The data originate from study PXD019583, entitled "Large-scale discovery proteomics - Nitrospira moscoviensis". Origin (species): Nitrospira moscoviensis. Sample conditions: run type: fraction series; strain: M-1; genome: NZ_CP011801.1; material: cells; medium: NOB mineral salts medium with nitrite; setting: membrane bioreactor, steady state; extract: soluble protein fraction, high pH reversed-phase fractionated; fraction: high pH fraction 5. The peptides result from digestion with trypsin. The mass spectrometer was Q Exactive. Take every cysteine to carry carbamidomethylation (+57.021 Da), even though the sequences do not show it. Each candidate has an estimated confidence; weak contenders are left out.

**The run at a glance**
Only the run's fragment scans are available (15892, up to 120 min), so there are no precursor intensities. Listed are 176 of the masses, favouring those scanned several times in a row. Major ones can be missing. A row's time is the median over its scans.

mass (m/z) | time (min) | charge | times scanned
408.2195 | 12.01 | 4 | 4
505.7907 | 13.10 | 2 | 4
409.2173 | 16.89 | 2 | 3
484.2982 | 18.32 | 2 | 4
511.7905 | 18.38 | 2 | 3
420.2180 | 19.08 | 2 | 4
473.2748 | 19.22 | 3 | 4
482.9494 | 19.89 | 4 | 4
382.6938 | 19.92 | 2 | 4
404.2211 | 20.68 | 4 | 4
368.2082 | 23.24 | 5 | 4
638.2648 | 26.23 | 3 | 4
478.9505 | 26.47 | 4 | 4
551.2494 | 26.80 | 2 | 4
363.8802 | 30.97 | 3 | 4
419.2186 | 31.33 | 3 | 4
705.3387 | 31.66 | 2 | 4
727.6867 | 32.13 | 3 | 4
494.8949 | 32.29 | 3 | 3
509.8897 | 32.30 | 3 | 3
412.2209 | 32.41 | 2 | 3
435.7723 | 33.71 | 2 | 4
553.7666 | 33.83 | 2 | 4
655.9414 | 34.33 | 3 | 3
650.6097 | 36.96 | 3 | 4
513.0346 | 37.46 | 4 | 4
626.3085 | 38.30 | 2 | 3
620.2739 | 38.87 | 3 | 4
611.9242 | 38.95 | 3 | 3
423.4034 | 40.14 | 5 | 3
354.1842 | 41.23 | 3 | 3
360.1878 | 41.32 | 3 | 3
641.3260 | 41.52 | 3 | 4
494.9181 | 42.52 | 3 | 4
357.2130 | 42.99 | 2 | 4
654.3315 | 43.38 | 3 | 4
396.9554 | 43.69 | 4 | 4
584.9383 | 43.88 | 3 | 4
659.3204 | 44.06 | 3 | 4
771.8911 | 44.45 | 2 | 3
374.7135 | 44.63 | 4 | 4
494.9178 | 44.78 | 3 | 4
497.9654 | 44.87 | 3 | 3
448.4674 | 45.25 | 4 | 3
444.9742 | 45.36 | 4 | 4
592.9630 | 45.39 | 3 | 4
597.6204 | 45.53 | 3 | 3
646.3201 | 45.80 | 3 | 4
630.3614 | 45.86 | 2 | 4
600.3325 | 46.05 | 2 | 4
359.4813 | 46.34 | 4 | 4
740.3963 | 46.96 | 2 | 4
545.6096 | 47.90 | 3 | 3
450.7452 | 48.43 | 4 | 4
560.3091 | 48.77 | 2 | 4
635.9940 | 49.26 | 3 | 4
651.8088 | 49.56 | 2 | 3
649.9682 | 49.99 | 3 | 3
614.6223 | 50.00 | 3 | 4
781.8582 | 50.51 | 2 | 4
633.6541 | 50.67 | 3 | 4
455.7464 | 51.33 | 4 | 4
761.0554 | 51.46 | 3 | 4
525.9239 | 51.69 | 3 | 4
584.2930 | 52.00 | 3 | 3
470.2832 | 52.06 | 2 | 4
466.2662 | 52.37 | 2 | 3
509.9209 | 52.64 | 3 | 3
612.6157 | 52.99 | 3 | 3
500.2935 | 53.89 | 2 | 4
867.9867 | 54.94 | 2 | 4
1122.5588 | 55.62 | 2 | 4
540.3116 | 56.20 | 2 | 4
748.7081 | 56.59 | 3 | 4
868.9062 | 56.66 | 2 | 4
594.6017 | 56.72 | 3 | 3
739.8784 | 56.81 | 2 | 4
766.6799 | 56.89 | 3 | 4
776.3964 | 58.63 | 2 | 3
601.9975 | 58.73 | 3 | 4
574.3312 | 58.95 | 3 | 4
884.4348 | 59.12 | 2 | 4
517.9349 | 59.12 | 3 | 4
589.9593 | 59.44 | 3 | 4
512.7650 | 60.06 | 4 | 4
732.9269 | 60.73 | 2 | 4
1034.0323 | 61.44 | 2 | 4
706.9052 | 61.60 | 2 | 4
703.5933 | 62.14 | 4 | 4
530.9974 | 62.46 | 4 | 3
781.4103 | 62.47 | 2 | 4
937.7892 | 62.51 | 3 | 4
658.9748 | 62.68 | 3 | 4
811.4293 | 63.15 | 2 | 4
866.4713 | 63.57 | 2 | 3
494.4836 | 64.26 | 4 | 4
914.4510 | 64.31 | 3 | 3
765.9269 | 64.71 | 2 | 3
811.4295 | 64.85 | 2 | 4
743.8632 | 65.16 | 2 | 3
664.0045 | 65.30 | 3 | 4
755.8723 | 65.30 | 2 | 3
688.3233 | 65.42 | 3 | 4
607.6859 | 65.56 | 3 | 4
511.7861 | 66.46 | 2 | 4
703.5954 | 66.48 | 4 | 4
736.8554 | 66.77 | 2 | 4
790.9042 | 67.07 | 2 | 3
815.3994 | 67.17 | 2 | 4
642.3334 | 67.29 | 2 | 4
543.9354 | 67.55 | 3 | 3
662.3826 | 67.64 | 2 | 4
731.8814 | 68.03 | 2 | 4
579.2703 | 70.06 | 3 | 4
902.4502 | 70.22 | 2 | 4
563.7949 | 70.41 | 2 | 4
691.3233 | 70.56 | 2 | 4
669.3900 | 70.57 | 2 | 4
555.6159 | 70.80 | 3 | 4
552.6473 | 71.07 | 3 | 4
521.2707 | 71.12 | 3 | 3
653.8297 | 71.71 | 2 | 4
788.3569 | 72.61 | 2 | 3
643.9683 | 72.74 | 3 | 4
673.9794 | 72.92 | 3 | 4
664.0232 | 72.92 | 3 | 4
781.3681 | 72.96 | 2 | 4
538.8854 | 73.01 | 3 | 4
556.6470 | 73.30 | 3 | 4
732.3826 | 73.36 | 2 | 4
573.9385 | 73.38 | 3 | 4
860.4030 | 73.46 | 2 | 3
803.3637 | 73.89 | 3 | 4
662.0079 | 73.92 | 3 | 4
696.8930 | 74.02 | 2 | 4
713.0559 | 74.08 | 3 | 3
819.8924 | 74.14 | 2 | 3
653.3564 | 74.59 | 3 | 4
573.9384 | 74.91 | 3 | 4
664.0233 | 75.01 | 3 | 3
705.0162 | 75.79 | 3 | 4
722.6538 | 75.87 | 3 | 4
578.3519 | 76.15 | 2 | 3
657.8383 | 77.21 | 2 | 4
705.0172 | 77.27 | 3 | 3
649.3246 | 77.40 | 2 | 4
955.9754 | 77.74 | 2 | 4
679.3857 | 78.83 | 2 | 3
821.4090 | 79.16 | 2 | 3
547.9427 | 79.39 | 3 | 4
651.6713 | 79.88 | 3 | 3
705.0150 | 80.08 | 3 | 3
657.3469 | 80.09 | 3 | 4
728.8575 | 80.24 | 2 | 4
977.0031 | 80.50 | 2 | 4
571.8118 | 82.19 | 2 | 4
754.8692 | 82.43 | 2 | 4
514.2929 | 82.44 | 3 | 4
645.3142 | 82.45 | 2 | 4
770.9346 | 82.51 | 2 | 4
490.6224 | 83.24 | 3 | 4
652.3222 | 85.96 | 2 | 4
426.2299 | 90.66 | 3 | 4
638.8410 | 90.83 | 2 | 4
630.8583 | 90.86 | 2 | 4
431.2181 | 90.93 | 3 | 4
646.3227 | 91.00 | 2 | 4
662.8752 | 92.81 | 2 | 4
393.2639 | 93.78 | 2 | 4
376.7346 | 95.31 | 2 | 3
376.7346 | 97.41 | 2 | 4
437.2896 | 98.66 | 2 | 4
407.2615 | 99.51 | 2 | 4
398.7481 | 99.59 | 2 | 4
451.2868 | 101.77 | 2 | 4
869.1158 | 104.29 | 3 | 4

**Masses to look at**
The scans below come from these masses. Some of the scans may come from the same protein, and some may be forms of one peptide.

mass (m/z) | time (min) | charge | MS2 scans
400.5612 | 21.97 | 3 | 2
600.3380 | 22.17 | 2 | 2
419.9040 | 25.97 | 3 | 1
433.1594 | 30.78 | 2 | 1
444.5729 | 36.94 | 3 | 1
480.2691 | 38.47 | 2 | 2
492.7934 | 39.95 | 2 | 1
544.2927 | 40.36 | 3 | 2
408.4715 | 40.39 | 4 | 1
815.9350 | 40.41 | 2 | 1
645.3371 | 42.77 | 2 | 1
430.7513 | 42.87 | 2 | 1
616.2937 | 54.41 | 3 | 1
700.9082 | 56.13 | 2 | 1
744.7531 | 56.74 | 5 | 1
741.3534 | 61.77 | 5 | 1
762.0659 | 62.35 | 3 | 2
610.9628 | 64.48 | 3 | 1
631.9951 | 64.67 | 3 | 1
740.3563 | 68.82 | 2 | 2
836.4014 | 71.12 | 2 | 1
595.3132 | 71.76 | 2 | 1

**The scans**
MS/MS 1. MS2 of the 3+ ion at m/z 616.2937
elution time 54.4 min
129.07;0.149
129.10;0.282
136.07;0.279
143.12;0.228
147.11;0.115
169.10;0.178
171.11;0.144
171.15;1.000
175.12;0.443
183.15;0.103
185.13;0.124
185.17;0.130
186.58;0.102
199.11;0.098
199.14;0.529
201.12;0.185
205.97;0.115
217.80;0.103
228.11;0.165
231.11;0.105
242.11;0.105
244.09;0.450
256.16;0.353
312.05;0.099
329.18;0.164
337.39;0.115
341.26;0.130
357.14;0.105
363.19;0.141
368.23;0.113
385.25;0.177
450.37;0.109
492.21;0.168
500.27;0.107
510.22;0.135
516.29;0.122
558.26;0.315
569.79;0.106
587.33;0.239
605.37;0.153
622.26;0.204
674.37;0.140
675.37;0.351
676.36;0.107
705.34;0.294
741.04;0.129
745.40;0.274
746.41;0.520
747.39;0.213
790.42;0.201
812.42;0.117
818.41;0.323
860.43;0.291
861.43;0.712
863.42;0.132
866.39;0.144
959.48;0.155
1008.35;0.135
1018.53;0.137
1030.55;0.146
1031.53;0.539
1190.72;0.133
Leading candidate: AGDIVGDHTVLFGGM(+15.99)GER
How sure: strong, 90%
Source protein: 4-hydroxy-tetrahydrodipicolinate reductase (dapB, A0A0K2G7A9)
Fragment annotation:
m/z 244.09: b3
m/z 175.12: y1
m/z 818.41: y8-CH4SO
m/z 558.26: y6-CH4SO
m/z 622.26: y6
m/z 129.07: b2
m/z 866.39: b9

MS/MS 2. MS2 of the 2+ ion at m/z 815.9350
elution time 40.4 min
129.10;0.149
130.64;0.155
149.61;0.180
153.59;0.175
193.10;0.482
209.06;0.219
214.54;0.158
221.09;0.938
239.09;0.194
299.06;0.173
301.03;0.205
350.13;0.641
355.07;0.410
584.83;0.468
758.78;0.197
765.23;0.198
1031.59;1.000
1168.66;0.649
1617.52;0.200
Leading candidate: GYEIHGFVRPISQK
How sure: strong, 90%
Source protein: GDP-mannose 4,6-dehydratase (MUR, A0A0K2GG12)
Fragment annotation:
m/z 1031.59: y9
m/z 221.09: b2
m/z 1168.66: y10
m/z 350.13: b3
m/z 193.10: a2
m/z 584.83: y10 2+
m/z 129.10: y1-H2O

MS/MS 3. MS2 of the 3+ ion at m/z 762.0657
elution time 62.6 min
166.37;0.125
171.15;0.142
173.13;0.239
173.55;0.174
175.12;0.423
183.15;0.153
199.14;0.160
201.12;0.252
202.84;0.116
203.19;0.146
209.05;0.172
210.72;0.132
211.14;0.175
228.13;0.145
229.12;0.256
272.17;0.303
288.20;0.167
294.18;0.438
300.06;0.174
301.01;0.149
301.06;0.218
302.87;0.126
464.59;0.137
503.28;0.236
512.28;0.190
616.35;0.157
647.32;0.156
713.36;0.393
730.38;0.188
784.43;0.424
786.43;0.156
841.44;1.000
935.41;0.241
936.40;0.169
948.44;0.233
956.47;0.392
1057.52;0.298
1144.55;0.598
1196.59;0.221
Leading candidate: QGTKFPAPLTVSTDGPAAQELR
How sure: strong, 90%
Source protein: Membrane protein insertase YidC (oxaA, A0A0K2G780)
Fragment annotation:
m/z 841.44: y8
m/z 1144.55: y11
m/z 784.43: y7
m/z 175.12: y1
m/z 713.36: b7-NH3
m/z 956.47: y9
m/z 1057.52: y10
m/z 201.12: TV internal
m/z 173.13: TV-CO internal
m/z 512.28: b10-H2O 2+
m/z 730.38: b7
m/z 211.14: PL internal
m/z 288.20: y2
m/z 616.35: y5
m/z 183.15: PL-CO internal

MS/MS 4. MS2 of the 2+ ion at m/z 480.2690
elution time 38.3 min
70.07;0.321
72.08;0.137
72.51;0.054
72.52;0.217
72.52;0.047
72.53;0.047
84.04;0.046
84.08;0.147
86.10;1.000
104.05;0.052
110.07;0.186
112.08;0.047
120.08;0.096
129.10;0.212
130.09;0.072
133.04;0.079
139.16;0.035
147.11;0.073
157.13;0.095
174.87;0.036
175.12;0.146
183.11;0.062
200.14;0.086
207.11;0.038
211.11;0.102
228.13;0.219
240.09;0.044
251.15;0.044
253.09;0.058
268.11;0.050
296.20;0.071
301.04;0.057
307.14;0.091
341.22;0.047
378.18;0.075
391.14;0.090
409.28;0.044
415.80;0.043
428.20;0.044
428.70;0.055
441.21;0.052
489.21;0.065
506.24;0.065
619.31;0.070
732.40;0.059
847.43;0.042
Leading candidate: LNLLQACK
How sure: very strong, 99%
Source protein: DUF1015 domain-containing protein (NITMOv2_3738, A0A0K2GH05)
Fragment annotation:
m/z 86.10: Imm-L/I
m/z 228.13: b2
m/z 129.10: y1-H2O
m/z 84.08: Imm-K-NH3
m/z 211.11: b2-NH3
m/z 307.14: y2
m/z 200.14: a2
m/z 133.04: Imm-C(cam)
m/z 378.18: y3
m/z 147.11: y1
m/z 130.09: y1-NH3
m/z 619.31: y5
m/z 506.24: y4
m/z 489.21: y4-NH3
m/z 732.40: y6
m/z 341.22: b3
m/z 84.04: Imm-Q-NH3

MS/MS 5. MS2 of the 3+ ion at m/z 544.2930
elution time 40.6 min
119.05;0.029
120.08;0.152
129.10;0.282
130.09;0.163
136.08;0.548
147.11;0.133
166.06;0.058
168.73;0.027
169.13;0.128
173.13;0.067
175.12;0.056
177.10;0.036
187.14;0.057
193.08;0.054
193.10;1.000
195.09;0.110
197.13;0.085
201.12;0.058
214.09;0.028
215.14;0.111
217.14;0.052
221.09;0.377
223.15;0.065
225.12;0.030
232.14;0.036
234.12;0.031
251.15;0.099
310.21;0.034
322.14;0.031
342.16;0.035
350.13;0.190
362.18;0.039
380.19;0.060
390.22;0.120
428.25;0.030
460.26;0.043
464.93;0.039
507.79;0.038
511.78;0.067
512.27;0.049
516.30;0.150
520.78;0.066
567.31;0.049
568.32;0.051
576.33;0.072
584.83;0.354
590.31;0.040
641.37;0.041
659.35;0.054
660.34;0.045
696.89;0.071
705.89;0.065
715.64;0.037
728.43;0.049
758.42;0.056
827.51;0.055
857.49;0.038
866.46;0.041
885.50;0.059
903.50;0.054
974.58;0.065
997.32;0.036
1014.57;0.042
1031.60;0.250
Same neutral mass as scan 2, in a different charge state and at about the same time. The peaks in common include scan 2's b2, b3, y9 and y10 2+.
Leading candidate: GYEIHGFVRPISQK
How sure: very strong, 99%
Source protein: GDP-mannose 4,6-dehydratase (MUR, A0A0K2GG12)
Fragment annotation:
m/z 193.10: a2
m/z 136.08: Imm-Y
m/z 221.09: b2
m/z 584.83: y10 2+
m/z 129.10: y1-H2O
m/z 1031.60: y9
m/z 350.13: b3
m/z 130.09: y1-NH3
m/z 120.08: Imm-F
m/z 516.30: y9 2+
m/z 147.11: y1
m/z 195.09: HG internal
m/z 251.15: IH internal
m/z 696.89: y12-H2O 2+
m/z 173.13: IS-CO internal
m/z 974.58: y8
m/z 223.15: IH-CO internal
m/z 705.89: y12 2+
m/z 380.19: EIH internal
m/z 201.12: IS internal
m/z 827.51: y7
m/z 1014.57: y9-NH3
m/z 641.37: y11 2+
m/z 362.18: EIH-H2O internal
m/z 507.79: y9-NH3 2+
m/z 342.16: HGF internal
m/z 322.14: a3

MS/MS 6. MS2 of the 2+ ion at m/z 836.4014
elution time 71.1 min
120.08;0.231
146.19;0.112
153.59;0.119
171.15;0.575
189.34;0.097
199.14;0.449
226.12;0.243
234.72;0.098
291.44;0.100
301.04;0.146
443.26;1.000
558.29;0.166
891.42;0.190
Leading candidate: VVASFNYADFDPQAK
How sure: strong, 90%
Source protein: Uncharacterized protein (NITMOv2_2526, A0A0K2GDL8)
Fragment annotation:
m/z 443.26: y4
m/z 171.15: a2
m/z 199.14: b2
m/z 226.12: PQ internal
m/z 120.08: Imm-F
m/z 891.42: y8
m/z 558.29: y5

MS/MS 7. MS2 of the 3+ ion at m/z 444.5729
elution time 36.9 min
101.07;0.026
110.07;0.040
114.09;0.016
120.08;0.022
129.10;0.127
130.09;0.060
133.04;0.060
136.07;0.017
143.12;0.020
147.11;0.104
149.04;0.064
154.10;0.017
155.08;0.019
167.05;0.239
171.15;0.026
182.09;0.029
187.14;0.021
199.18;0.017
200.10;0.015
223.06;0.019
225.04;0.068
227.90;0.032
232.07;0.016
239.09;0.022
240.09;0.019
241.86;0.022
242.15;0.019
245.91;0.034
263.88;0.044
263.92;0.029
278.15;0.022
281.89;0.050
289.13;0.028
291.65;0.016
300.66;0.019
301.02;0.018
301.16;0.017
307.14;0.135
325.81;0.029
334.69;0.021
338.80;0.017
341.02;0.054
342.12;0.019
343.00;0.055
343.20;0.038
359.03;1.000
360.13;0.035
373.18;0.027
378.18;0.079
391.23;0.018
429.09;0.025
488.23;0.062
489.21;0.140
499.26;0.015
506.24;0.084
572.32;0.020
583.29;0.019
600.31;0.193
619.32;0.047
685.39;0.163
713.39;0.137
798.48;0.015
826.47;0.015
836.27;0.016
Relative to scan 4, the neutral mass is about 372.17 Da heavier. Shared peaks include that scan's y1, y2, y3, y4 and y5. Shifted by that mass: scan 4's b2 to 600.31 (b5 here), b3 to 713.39 (b6 here).
Leading candidate: TDRLNLLQACK
How sure: very strong, 99%
Source protein: DUF1015 domain-containing protein (NITMOv2_3738, A0A0K2GH05)
Fragment annotation:
m/z 600.31: b5
m/z 685.39: a6
m/z 489.21: y4-NH3
m/z 713.39: b6
m/z 307.14: y2
m/z 129.10: y1-H2O
m/z 147.11: y1
m/z 506.24: y4
m/z 378.18: y3
m/z 488.23: y4-H2O
m/z 130.09: y1-NH3
m/z 133.04: Imm-C(cam)
m/z 619.32: y5
m/z 360.13: QAC internal
m/z 289.13: y2-H2O
m/z 373.18: b3
m/z 101.07: Imm-Q
m/z 572.32: a5
m/z 300.66: b5 2+
m/z 291.65: b5-H2O 2+
m/z 499.26: DRLN internal
m/z 798.48: a7
m/z 826.47: b7

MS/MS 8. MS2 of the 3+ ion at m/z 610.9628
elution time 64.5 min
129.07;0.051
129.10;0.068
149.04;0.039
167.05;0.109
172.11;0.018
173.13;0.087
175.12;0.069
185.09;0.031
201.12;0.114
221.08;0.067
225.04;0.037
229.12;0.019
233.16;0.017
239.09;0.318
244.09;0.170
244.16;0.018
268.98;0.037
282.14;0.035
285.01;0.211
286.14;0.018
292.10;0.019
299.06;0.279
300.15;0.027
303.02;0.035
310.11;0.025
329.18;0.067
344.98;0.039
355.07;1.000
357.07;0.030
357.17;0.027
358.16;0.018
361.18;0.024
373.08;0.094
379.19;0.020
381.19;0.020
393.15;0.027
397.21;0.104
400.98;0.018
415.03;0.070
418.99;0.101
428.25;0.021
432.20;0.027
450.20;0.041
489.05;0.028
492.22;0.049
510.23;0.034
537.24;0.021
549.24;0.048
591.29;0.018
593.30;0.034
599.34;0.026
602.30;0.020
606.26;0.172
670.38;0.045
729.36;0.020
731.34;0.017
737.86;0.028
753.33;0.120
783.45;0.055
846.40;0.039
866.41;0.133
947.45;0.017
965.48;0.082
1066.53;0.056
Compared with scan 1, this peptide measures about 15.99 Da lighter. The peaks in common include that scan's b2, b3 and y1. Shifted by that mass: that scan's y6 to 606.26.
Leading candidate: AGDIVGDHTVLFGGMGER
How sure: very strong, 99%
Source protein: 4-hydroxy-tetrahydrodipicolinate reductase (dapB, A0A0K2G7A9)
Fragment annotation:
m/z 606.26: y6
m/z 244.09: b3
m/z 753.33: y7
m/z 175.12: y1
m/z 329.18: a4
m/z 1066.53: y10
m/z 129.07: b2
m/z 492.22: y4
m/z 549.24: y5
m/z 593.30: y11-H2O 2+
m/z 737.86: y14 2+
m/z 357.17: b4
m/z 310.11: GDH internal
m/z 361.18: y3
m/z 602.30: y11 2+
m/z 286.14: GDI internal
m/z 947.45: b10-H2O
Further peaks fit a co-eluting peptide: ALKDLEILSPAGHSPPSP, 3+, precursor 610.33. Ions: y3 300.15, y4 397.21, b4 428.25, b6 670.38, b7 783.45, y9 846.40

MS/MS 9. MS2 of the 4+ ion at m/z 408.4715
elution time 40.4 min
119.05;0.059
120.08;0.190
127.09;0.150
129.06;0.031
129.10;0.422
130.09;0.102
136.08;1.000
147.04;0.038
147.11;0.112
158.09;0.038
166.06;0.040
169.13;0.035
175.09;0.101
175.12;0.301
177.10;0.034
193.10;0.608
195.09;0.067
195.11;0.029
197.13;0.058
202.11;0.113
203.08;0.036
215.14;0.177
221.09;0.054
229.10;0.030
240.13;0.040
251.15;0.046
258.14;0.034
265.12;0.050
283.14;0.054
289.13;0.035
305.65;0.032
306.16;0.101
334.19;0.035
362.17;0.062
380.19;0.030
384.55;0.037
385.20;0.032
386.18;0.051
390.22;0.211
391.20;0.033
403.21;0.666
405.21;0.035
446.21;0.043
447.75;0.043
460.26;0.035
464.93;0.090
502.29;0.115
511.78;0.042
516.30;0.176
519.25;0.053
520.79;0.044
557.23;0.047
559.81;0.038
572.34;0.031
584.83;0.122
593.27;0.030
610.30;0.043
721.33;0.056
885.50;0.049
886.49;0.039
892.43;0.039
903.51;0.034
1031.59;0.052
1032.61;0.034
Same neutral mass as scan 5, in a different charge state and at about the same time. Recurring here: scan 5's b2, y1, y9, y9 2+ and y10 2+.
Leading candidate: GYEIHGFVRPISQK
How sure: strong, 90%
Source protein: GDP-mannose 4,6-dehydratase (MUR, A0A0K2GG12)
Fragment annotation:
m/z 136.08: Imm-Y
m/z 193.10: a2
m/z 129.10: y1-H2O
m/z 390.22: y10 3+
m/z 120.08: Imm-F
m/z 516.30: y9 2+
m/z 584.83: y10 2+
m/z 147.11: y1
m/z 130.09: y1-NH3
m/z 195.09: HG internal
m/z 221.09: b2
m/z 1031.59: y9
m/z 251.15: IH internal
m/z 203.08: b2-H2O
m/z 460.26: GFVR internal
m/z 258.14: y2-NH3
m/z 572.34: y5
m/z 380.19: EIH internal
Further peaks fit a co-eluting peptide: AMKDFQVPMR, 3+, precursor 408.21. Ions: y1 175.12, y2 306.16, y3 403.21, b4 446.21, b5 593.27, b6 721.33, y7 892.43

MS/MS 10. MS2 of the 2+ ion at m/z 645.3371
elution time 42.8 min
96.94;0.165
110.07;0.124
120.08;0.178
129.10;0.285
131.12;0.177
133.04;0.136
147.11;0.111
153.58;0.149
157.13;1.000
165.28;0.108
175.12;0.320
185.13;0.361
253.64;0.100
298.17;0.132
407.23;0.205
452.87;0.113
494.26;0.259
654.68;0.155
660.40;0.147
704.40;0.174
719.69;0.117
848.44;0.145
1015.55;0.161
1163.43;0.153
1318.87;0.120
Leading candidate: AIEGAGSPLSPYK
How sure: very strong, 99%
Source protein: Mercuric transport protein periplasmic component (merP, A0A0K2GAJ4)
Fragment annotation:
m/z 157.13: a2
m/z 185.13: b2
m/z 129.10: y1-H2O
m/z 494.26: y4
m/z 407.23: y3
m/z 704.40: y6
m/z 848.44: y8
m/z 298.17: SPL internal
m/z 147.11: y1

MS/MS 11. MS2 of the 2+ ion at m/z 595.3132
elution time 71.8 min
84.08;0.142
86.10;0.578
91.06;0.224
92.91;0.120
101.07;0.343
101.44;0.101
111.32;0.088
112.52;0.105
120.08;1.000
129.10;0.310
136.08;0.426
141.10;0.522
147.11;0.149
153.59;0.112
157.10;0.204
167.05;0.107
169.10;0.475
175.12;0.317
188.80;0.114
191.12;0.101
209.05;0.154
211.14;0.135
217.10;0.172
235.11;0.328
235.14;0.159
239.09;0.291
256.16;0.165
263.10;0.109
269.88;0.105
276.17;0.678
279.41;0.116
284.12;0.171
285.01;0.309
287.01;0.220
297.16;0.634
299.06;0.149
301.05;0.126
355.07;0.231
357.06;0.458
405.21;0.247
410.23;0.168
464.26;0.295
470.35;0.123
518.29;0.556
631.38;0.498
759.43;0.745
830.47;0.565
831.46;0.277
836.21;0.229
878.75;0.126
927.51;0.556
Leading candidate: FDPAQILETR
How sure: very strong, 99%
Source protein: Formimidoyltransferase-cyclodeaminase (NITMOv2_4516, A0A0K2GIX2)
Fragment annotation:
m/z 120.08: Imm-F
m/z 759.43: y6
m/z 276.17: y2
m/z 297.16: PAQ internal
m/z 86.10: Imm-L/I
m/z 830.47: y7
m/z 518.29: y4
m/z 141.10: PA-CO internal
m/z 631.38: y5
m/z 169.10: PA internal
m/z 101.07: Imm-Q
m/z 235.11: a2
m/z 175.12: y1
m/z 464.26: y8 2+
m/z 405.21: y3
m/z 284.12: DPA internal
m/z 263.10: b2

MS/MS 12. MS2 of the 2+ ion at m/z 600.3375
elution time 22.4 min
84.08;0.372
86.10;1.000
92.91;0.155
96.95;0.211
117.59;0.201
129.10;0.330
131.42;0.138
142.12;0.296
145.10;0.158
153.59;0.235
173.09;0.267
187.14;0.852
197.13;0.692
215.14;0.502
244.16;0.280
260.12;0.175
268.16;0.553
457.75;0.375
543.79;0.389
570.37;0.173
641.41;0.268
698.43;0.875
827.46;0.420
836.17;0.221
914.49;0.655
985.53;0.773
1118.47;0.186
Leading candidate: ITASEGAGRLPK
How sure: very strong, 99%
Source protein: Uncharacterized protein (NITMOv2_0568, A0A0K2G824)
Fragment annotation:
m/z 86.10: Imm-L/I
m/z 698.43: y7
m/z 187.14: a2
m/z 985.53: y10
m/z 197.13: b2-H2O
m/z 914.49: y9
m/z 268.16: b3-H2O
m/z 215.14: b2
m/z 827.46: y8
m/z 543.79: y11 2+
m/z 457.75: y9 2+
m/z 84.08: Imm-K-NH3
m/z 129.10: y1-H2O
m/z 244.16: y2
m/z 641.41: y6
m/z 173.09: TA internal
m/z 260.12: TAS internal
m/z 570.37: y5
m/z 145.10: TA-CO internal

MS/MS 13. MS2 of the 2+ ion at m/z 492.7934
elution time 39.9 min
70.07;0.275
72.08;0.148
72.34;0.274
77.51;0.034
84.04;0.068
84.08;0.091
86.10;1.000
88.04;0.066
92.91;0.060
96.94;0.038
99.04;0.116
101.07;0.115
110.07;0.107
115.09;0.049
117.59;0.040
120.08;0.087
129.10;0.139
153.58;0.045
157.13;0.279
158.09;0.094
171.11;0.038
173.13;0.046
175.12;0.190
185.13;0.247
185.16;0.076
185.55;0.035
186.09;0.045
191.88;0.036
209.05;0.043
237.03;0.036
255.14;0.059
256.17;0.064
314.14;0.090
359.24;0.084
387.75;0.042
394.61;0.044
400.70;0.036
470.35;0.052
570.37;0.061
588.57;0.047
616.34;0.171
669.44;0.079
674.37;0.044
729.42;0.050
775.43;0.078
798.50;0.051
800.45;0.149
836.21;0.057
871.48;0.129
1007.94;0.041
Leading candidate: IAAIQEALR
How sure: very strong, 99%
Source protein: Peptidase M24 (NITMOv2_0188, A0A0K2G6Q5)
Fragment annotation:
m/z 86.10: Imm-L/I
m/z 157.13: a2
m/z 185.13: b2
m/z 175.12: y1
m/z 616.34: y5
m/z 800.45: y7
m/z 871.48: y8
m/z 101.07: Imm-Q
m/z 158.09: y1-NH3
m/z 359.24: y3
m/z 84.04: Imm-E-H2O
m/z 256.17: b3
m/z 729.42: y6

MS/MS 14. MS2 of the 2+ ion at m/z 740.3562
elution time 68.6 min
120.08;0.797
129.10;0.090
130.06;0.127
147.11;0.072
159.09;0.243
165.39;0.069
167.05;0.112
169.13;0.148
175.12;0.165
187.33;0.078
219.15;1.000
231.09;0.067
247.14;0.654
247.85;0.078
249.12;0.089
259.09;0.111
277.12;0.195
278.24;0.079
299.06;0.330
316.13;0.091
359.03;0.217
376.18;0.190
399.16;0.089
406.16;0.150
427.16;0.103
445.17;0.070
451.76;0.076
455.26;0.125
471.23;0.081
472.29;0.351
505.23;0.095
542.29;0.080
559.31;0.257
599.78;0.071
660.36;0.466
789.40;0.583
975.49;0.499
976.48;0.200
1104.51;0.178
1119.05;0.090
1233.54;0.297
Leading candidate: VFEEWETSPLSR
How sure: very strong, 99%
Source protein: Cytochrome c-552/4 domain-containing protein (NITMOv2_3614, A0A0K2GGD7)
Fragment annotation:
m/z 219.15: a2
m/z 120.08: Imm-F
m/z 247.14: b2
m/z 789.40: y7
m/z 975.49: y8
m/z 660.36: y6
m/z 472.29: y4
m/z 559.31: y5
m/z 159.09: Imm-W
m/z 277.12: FE internal
m/z 376.18: b3
m/z 175.12: y1
m/z 406.16: FEE internal
m/z 455.26: y4-NH3
m/z 259.09: EE internal
m/z 427.16: EEW-H2O internal
m/z 505.23: b4
m/z 316.13: EW internal
m/z 249.12: FE-CO internal
m/z 542.29: y5-NH3
m/z 445.17: EEW internal
m/z 231.09: ET internal

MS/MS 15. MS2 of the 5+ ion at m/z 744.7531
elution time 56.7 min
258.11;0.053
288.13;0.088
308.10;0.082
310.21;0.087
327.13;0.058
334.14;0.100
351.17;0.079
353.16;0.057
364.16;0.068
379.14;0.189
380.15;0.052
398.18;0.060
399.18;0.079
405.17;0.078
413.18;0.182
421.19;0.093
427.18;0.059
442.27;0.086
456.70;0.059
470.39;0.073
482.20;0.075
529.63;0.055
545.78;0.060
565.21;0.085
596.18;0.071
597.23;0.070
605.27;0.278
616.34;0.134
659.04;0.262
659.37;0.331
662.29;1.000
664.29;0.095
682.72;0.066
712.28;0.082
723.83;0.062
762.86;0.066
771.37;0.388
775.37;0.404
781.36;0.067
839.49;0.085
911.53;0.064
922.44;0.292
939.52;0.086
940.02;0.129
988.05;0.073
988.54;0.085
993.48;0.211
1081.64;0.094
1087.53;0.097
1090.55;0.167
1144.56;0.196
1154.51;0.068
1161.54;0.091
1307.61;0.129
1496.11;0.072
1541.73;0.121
Leading candidate: IHDAGM(+15.99)TTSSAPIVAIDAHSADPHYGPSATDSSPIGR picked at isotope +1
How sure: weak, 60%
Source protein: Peptidase M24 (NITMOv2_0188, A0A0K2G6Q5), if the peptide is right
Fragment annotation:
m/z 771.37: y15 2+
m/z 1144.56: y12
m/z 413.18: b8-H2O 2+
m/z 616.34: y6
m/z 1307.61: y13
m/z 1541.73: y15
m/z 1087.53: y11
m/z 421.19: ADPH internal
m/z 1161.54: y23 2+
m/z 310.21: PIV internal
m/z 442.27: y4
m/z 405.17: YGPS internal
m/z 762.86: y15-NH3 2+
m/z 398.18: PHY internal
m/z 456.70: b9-H2O 2+

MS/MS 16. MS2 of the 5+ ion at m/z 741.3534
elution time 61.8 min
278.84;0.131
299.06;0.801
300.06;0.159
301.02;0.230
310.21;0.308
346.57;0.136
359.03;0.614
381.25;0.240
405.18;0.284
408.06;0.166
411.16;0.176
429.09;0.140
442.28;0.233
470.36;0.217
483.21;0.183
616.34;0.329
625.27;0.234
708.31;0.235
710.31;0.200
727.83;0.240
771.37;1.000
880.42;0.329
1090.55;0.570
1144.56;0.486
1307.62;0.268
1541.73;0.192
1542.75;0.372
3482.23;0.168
Leading candidate: IHDAGMTTSSAPIVAIDAHSADPHYGPSATDSSPIGR
How sure: weak, 60%
Source protein: Peptidase M24 (NITMOv2_0188, A0A0K2G6Q5), if the peptide is right
Fragment annotation:
m/z 771.37: y15 2+
m/z 1144.56: y12
m/z 616.34: y6
m/z 310.21: PIV internal
m/z 405.18: b8-H2O 2+
m/z 1307.62: y13
m/z 381.25: APIV internal
m/z 708.31: b7-H2O
m/z 625.27: b6
m/z 442.28: y4
m/z 1541.73: y15
m/z 411.16: DAHS internal

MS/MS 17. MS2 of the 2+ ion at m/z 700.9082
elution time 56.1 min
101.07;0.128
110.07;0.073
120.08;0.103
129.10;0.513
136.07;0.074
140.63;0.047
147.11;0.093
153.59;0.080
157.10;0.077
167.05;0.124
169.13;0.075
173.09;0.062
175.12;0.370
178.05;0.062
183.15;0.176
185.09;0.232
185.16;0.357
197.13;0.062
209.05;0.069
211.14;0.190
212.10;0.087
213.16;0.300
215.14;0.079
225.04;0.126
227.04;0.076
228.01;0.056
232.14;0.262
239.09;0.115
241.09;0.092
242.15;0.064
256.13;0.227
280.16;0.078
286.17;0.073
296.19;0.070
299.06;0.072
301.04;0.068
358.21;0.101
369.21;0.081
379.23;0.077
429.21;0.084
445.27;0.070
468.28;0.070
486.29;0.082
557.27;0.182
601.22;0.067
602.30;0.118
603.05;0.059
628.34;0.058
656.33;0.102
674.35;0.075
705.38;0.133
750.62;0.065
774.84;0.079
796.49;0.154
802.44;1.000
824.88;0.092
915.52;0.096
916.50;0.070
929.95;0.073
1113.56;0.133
Leading candidate: VITTALPPYAQVK
How sure: very strong, 99%
Source protein: DUF1015 domain-containing protein (NITMOv2_3738, A0A0K2GH05)
Fragment annotation:
m/z 802.44: y7
m/z 129.10: y1-H2O
m/z 185.16: a2
m/z 213.16: b2
m/z 557.27: PPYAQ internal
m/z 705.38: y6
m/z 101.07: Imm-Q
m/z 656.33: PPYAQV internal
m/z 915.52: y8
m/z 147.11: y1
m/z 429.21: PPYA internal
m/z 486.29: b5
m/z 379.23: ALPP internal
m/z 136.07: Imm-Y
m/z 286.17: TAL internal
m/z 296.19: b3-H2O
m/z 468.28: b5-H2O
m/z 445.27: y4

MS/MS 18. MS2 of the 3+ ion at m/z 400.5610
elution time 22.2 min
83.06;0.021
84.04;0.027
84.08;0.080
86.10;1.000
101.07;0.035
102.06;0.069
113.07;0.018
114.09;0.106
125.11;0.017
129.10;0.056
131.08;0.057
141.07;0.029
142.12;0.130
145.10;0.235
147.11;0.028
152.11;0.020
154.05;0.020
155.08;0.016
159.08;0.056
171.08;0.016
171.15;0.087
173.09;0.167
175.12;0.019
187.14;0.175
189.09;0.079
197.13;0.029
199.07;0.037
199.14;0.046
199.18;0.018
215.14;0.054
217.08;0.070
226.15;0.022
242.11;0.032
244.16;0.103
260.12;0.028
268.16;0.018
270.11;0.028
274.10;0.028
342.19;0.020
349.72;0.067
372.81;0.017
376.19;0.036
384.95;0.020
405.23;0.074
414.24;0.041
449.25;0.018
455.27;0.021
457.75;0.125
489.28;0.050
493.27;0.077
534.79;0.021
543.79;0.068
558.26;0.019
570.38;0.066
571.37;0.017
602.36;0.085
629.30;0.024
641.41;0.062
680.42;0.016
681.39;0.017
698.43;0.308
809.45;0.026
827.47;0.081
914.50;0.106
Same neutral mass as scan 12, at another charge and at about the same time. Shared peaks include scan 12's y2, y5, y6, y7, y8, y9, y9 2+ and y11 2+.
Leading candidate: ITASEGAGRLPK
How sure: very strong, 99%
Source protein: Uncharacterized protein (NITMOv2_0568, A0A0K2G824)
Fragment annotation:
m/z 86.10: Imm-L/I
m/z 698.43: y7
m/z 145.10: TA-CO internal
m/z 187.14: a2
m/z 173.09: TA internal
m/z 457.75: y9 2+
m/z 914.50: y9
m/z 244.16: y2
m/z 827.47: y8
m/z 84.08: Imm-K-NH3
m/z 189.09: SE-CO internal
m/z 493.27: y10 2+
m/z 405.23: y8-H2O 2+
m/z 217.08: SE internal
m/z 102.06: Imm-E
m/z 543.79: y11 2+
m/z 349.72: y7 2+
m/z 570.38: y5
m/z 641.41: y6
m/z 131.08: AS-CO internal
m/z 159.08: AS internal
m/z 129.10: y1-H2O
m/z 215.14: b2
m/z 414.24: y8 2+
m/z 199.07: SE-H2O internal
m/z 242.11: TAS-H2O internal
m/z 141.07: AS-H2O internal
m/z 197.13: b2-H2O
m/z 260.12: TAS internal
m/z 274.10: SEG internal
m/z 147.11: y1
m/z 84.04: Imm-E-H2O
m/z 226.15: y2-H2O
m/z 534.79: y11-H2O 2+
m/z 342.19: GAGR internal
m/z 268.16: b3-H2O
m/z 155.08: TA-H2O internal

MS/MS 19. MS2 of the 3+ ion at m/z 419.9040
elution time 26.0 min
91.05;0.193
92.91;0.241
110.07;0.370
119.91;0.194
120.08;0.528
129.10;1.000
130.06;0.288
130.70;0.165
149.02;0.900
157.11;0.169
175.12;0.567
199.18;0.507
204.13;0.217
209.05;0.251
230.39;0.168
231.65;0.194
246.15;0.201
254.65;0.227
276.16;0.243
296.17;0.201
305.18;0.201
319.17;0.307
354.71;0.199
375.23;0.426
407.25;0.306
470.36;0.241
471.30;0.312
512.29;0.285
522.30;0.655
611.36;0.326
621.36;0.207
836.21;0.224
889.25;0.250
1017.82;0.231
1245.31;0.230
Leading candidate: RLHTEVFVTR
How sure: very strong, 99%
Source protein: HicB-like antitoxin of toxin-antitoxin system domain-containing protein (NITMOv2_3334, A0A0K2GGH5)
Fragment annotation:
m/z 522.30: y4
m/z 175.12: y1
m/z 120.08: Imm-F
m/z 375.23: y3
m/z 110.07: Imm-H
m/z 319.17: b5 2+
m/z 407.25: b3
m/z 276.16: y2
m/z 254.65: b4 2+
m/z 204.13: b3 2+
m/z 621.36: y5
m/z 157.11: y1-H2O

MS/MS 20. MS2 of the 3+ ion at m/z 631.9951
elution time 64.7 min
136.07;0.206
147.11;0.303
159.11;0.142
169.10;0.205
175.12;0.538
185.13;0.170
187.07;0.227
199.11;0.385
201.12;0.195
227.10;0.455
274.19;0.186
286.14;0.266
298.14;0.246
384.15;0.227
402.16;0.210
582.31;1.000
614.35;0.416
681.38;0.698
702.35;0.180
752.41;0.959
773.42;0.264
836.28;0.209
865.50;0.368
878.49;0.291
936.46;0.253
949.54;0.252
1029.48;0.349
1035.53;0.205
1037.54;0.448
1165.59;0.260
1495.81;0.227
Leading candidate: AN(+0.98)GGTAITGLGDLAVGNHVR
How sure: strong, 90%
Source protein: DUF5666 domain-containing protein (NITMOv2_1017, A0A0K2G9C1)
Fragment annotation:
m/z 582.31: y5
m/z 752.41: y7
m/z 681.38: y6
m/z 175.12: y1
m/z 1037.54: y10
m/z 865.50: y8
m/z 1029.48: b12
m/z 286.14: LGD internal
m/z 384.15: b5-H2O
m/z 187.07: b2
m/z 402.16: b5
m/z 274.19: y2
m/z 185.13: AI internal

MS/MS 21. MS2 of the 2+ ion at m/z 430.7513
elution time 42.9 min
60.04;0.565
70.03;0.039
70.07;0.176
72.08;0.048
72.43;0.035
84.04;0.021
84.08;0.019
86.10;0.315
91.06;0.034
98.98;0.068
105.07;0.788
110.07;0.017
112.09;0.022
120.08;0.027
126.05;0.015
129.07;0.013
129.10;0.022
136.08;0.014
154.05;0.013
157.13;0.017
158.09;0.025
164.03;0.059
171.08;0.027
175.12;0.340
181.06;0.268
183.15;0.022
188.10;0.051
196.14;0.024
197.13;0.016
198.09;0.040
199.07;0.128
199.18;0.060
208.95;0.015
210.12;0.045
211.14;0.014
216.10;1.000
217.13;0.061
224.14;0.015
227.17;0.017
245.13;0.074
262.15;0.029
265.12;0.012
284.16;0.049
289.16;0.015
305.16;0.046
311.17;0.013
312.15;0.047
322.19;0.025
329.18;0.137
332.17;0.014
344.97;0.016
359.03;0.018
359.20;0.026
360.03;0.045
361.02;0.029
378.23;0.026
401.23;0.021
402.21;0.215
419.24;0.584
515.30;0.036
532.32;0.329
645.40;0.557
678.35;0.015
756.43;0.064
Leading candidate: SQIIPFR
How sure: very strong, 99%
Source protein: DUF1015 domain-containing protein (NITMOv2_3738, A0A0K2GH05)
Fragment annotation:
m/z 216.10: b2
m/z 419.24: y3
m/z 60.04: a1
m/z 645.40: y5
m/z 175.12: y1
m/z 532.32: y4
m/z 86.10: Imm-L/I
m/z 402.21: y3-NH3
m/z 70.07: Imm-P
m/z 329.18: b3
m/z 199.07: b2-NH3
m/z 245.13: PF internal
m/z 756.43: y6-NH3
m/z 217.13: PF-CO internal
m/z 199.18: II-CO internal
m/z 188.10: a2
m/z 312.15: b3-NH3
m/z 305.16: y2-NH3
m/z 198.09: b2-H2O
m/z 515.30: y4-NH3
m/z 120.08: Imm-F
m/z 322.19: y2
m/z 158.09: y1-NH3
m/z 112.09: Imm-R-NH3
m/z 183.15: IP-CO internal
m/z 401.23: y3-H2O
m/z 84.04: Imm-Q-NH3
m/z 227.17: II internal
m/z 211.14: IP internal
m/z 311.17: b3-H2O

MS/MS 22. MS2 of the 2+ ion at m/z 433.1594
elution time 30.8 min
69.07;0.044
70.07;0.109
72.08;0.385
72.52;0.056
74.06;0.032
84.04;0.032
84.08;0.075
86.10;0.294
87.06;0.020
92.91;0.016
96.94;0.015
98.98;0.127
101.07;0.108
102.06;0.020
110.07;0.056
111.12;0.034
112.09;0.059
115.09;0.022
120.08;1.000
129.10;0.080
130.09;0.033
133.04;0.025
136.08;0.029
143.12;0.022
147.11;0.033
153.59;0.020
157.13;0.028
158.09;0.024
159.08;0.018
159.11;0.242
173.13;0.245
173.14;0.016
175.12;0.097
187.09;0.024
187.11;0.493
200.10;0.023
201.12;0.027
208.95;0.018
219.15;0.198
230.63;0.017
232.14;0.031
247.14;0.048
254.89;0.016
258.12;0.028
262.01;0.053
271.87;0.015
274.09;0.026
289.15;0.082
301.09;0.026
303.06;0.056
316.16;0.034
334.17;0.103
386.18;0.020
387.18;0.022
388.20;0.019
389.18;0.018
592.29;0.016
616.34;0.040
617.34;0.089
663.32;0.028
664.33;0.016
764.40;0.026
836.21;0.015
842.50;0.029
Leading candidate: none found

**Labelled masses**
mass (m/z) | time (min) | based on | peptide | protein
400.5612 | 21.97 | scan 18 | ITASEGAGRLPK | Uncharacterized protein (A0A0K2G824)
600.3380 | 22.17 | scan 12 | ITASEGAGRLPK | Uncharacterized protein (A0A0K2G824)
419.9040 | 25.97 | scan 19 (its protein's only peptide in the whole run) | RLHTEVFVTR | HicB-like antitoxin of toxin-antitoxin system domain-containing protein (A0A0K2GGH5) (rests on one peptide)
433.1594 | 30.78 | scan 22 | no label | -
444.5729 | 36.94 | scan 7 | TDRLNLLQACK | DUF1015 domain-containing protein (A0A0K2GH05)
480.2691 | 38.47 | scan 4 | LNLLQACK | DUF1015 domain-containing protein (A0A0K2GH05)
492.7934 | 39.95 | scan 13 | IAAIQEALR | Peptidase M24 (A0A0K2G6Q5)
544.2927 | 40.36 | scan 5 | GYEIHGFVRPISQK | MUR
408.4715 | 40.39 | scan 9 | GYEIHGFVRPISQK | MUR
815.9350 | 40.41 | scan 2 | GYEIHGFVRPISQK | MUR
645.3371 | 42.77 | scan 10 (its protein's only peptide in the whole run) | AIEGAGSPLSPYK | merP (rests on one peptide)
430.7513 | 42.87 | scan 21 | SQIIPFR | DUF1015 domain-containing protein (A0A0K2GH05)
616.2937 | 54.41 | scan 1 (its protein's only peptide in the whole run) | AGDIVGDHTVLFGGM(+15.99)GER | dapB (rests on one peptide)
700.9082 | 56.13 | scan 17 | VITTALPPYAQVK | DUF1015 domain-containing protein (A0A0K2GH05)
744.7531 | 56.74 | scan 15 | IHDAGM(+15.99)TTSSAPIVAIDAHSADPHYGPSATDSSPIGR picked at isotope +1 (uncertain) | Peptidase M24 (A0A0K2G6Q5), if the peptide is right
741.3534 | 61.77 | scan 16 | IHDAGMTTSSAPIVAIDAHSADPHYGPSATDSSPIGR (uncertain) | Peptidase M24 (A0A0K2G6Q5), if the peptide is right
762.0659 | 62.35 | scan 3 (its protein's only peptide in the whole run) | QGTKFPAPLTVSTDGPAAQELR | oxaA (rests on one peptide)
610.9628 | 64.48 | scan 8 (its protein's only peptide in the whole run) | AGDIVGDHTVLFGGMGER | dapB (rests on one peptide)
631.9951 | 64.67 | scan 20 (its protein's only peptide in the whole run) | AN(+0.98)GGTAITGLGDLAVGNHVR | DUF5666 domain-containing protein (A0A0K2G9C1) (rests on one peptide)
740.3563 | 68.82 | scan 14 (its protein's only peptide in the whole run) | VFEEWETSPLSR | Cytochrome c-552/4 domain-containing protein (A0A0K2GGD7) (rests on one peptide)
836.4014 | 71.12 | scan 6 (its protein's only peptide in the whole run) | VVASFNYADFDPQAK | Uncharacterized protein (A0A0K2GDL8) (rests on one peptide)
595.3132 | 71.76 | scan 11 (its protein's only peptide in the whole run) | FDPAQILETR | Formimidoyltransferase-cyclodeaminase (A0A0K2GIX2) (rests on one peptide)

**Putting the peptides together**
- Scans 4, 7, 17 and 21: 4 peptides of DUF1015 domain-containing protein (NITMOv2_3738, A0A0K2GH05). These scans cover residues 2-8, 140-150 and 270-282 of its 440 residues.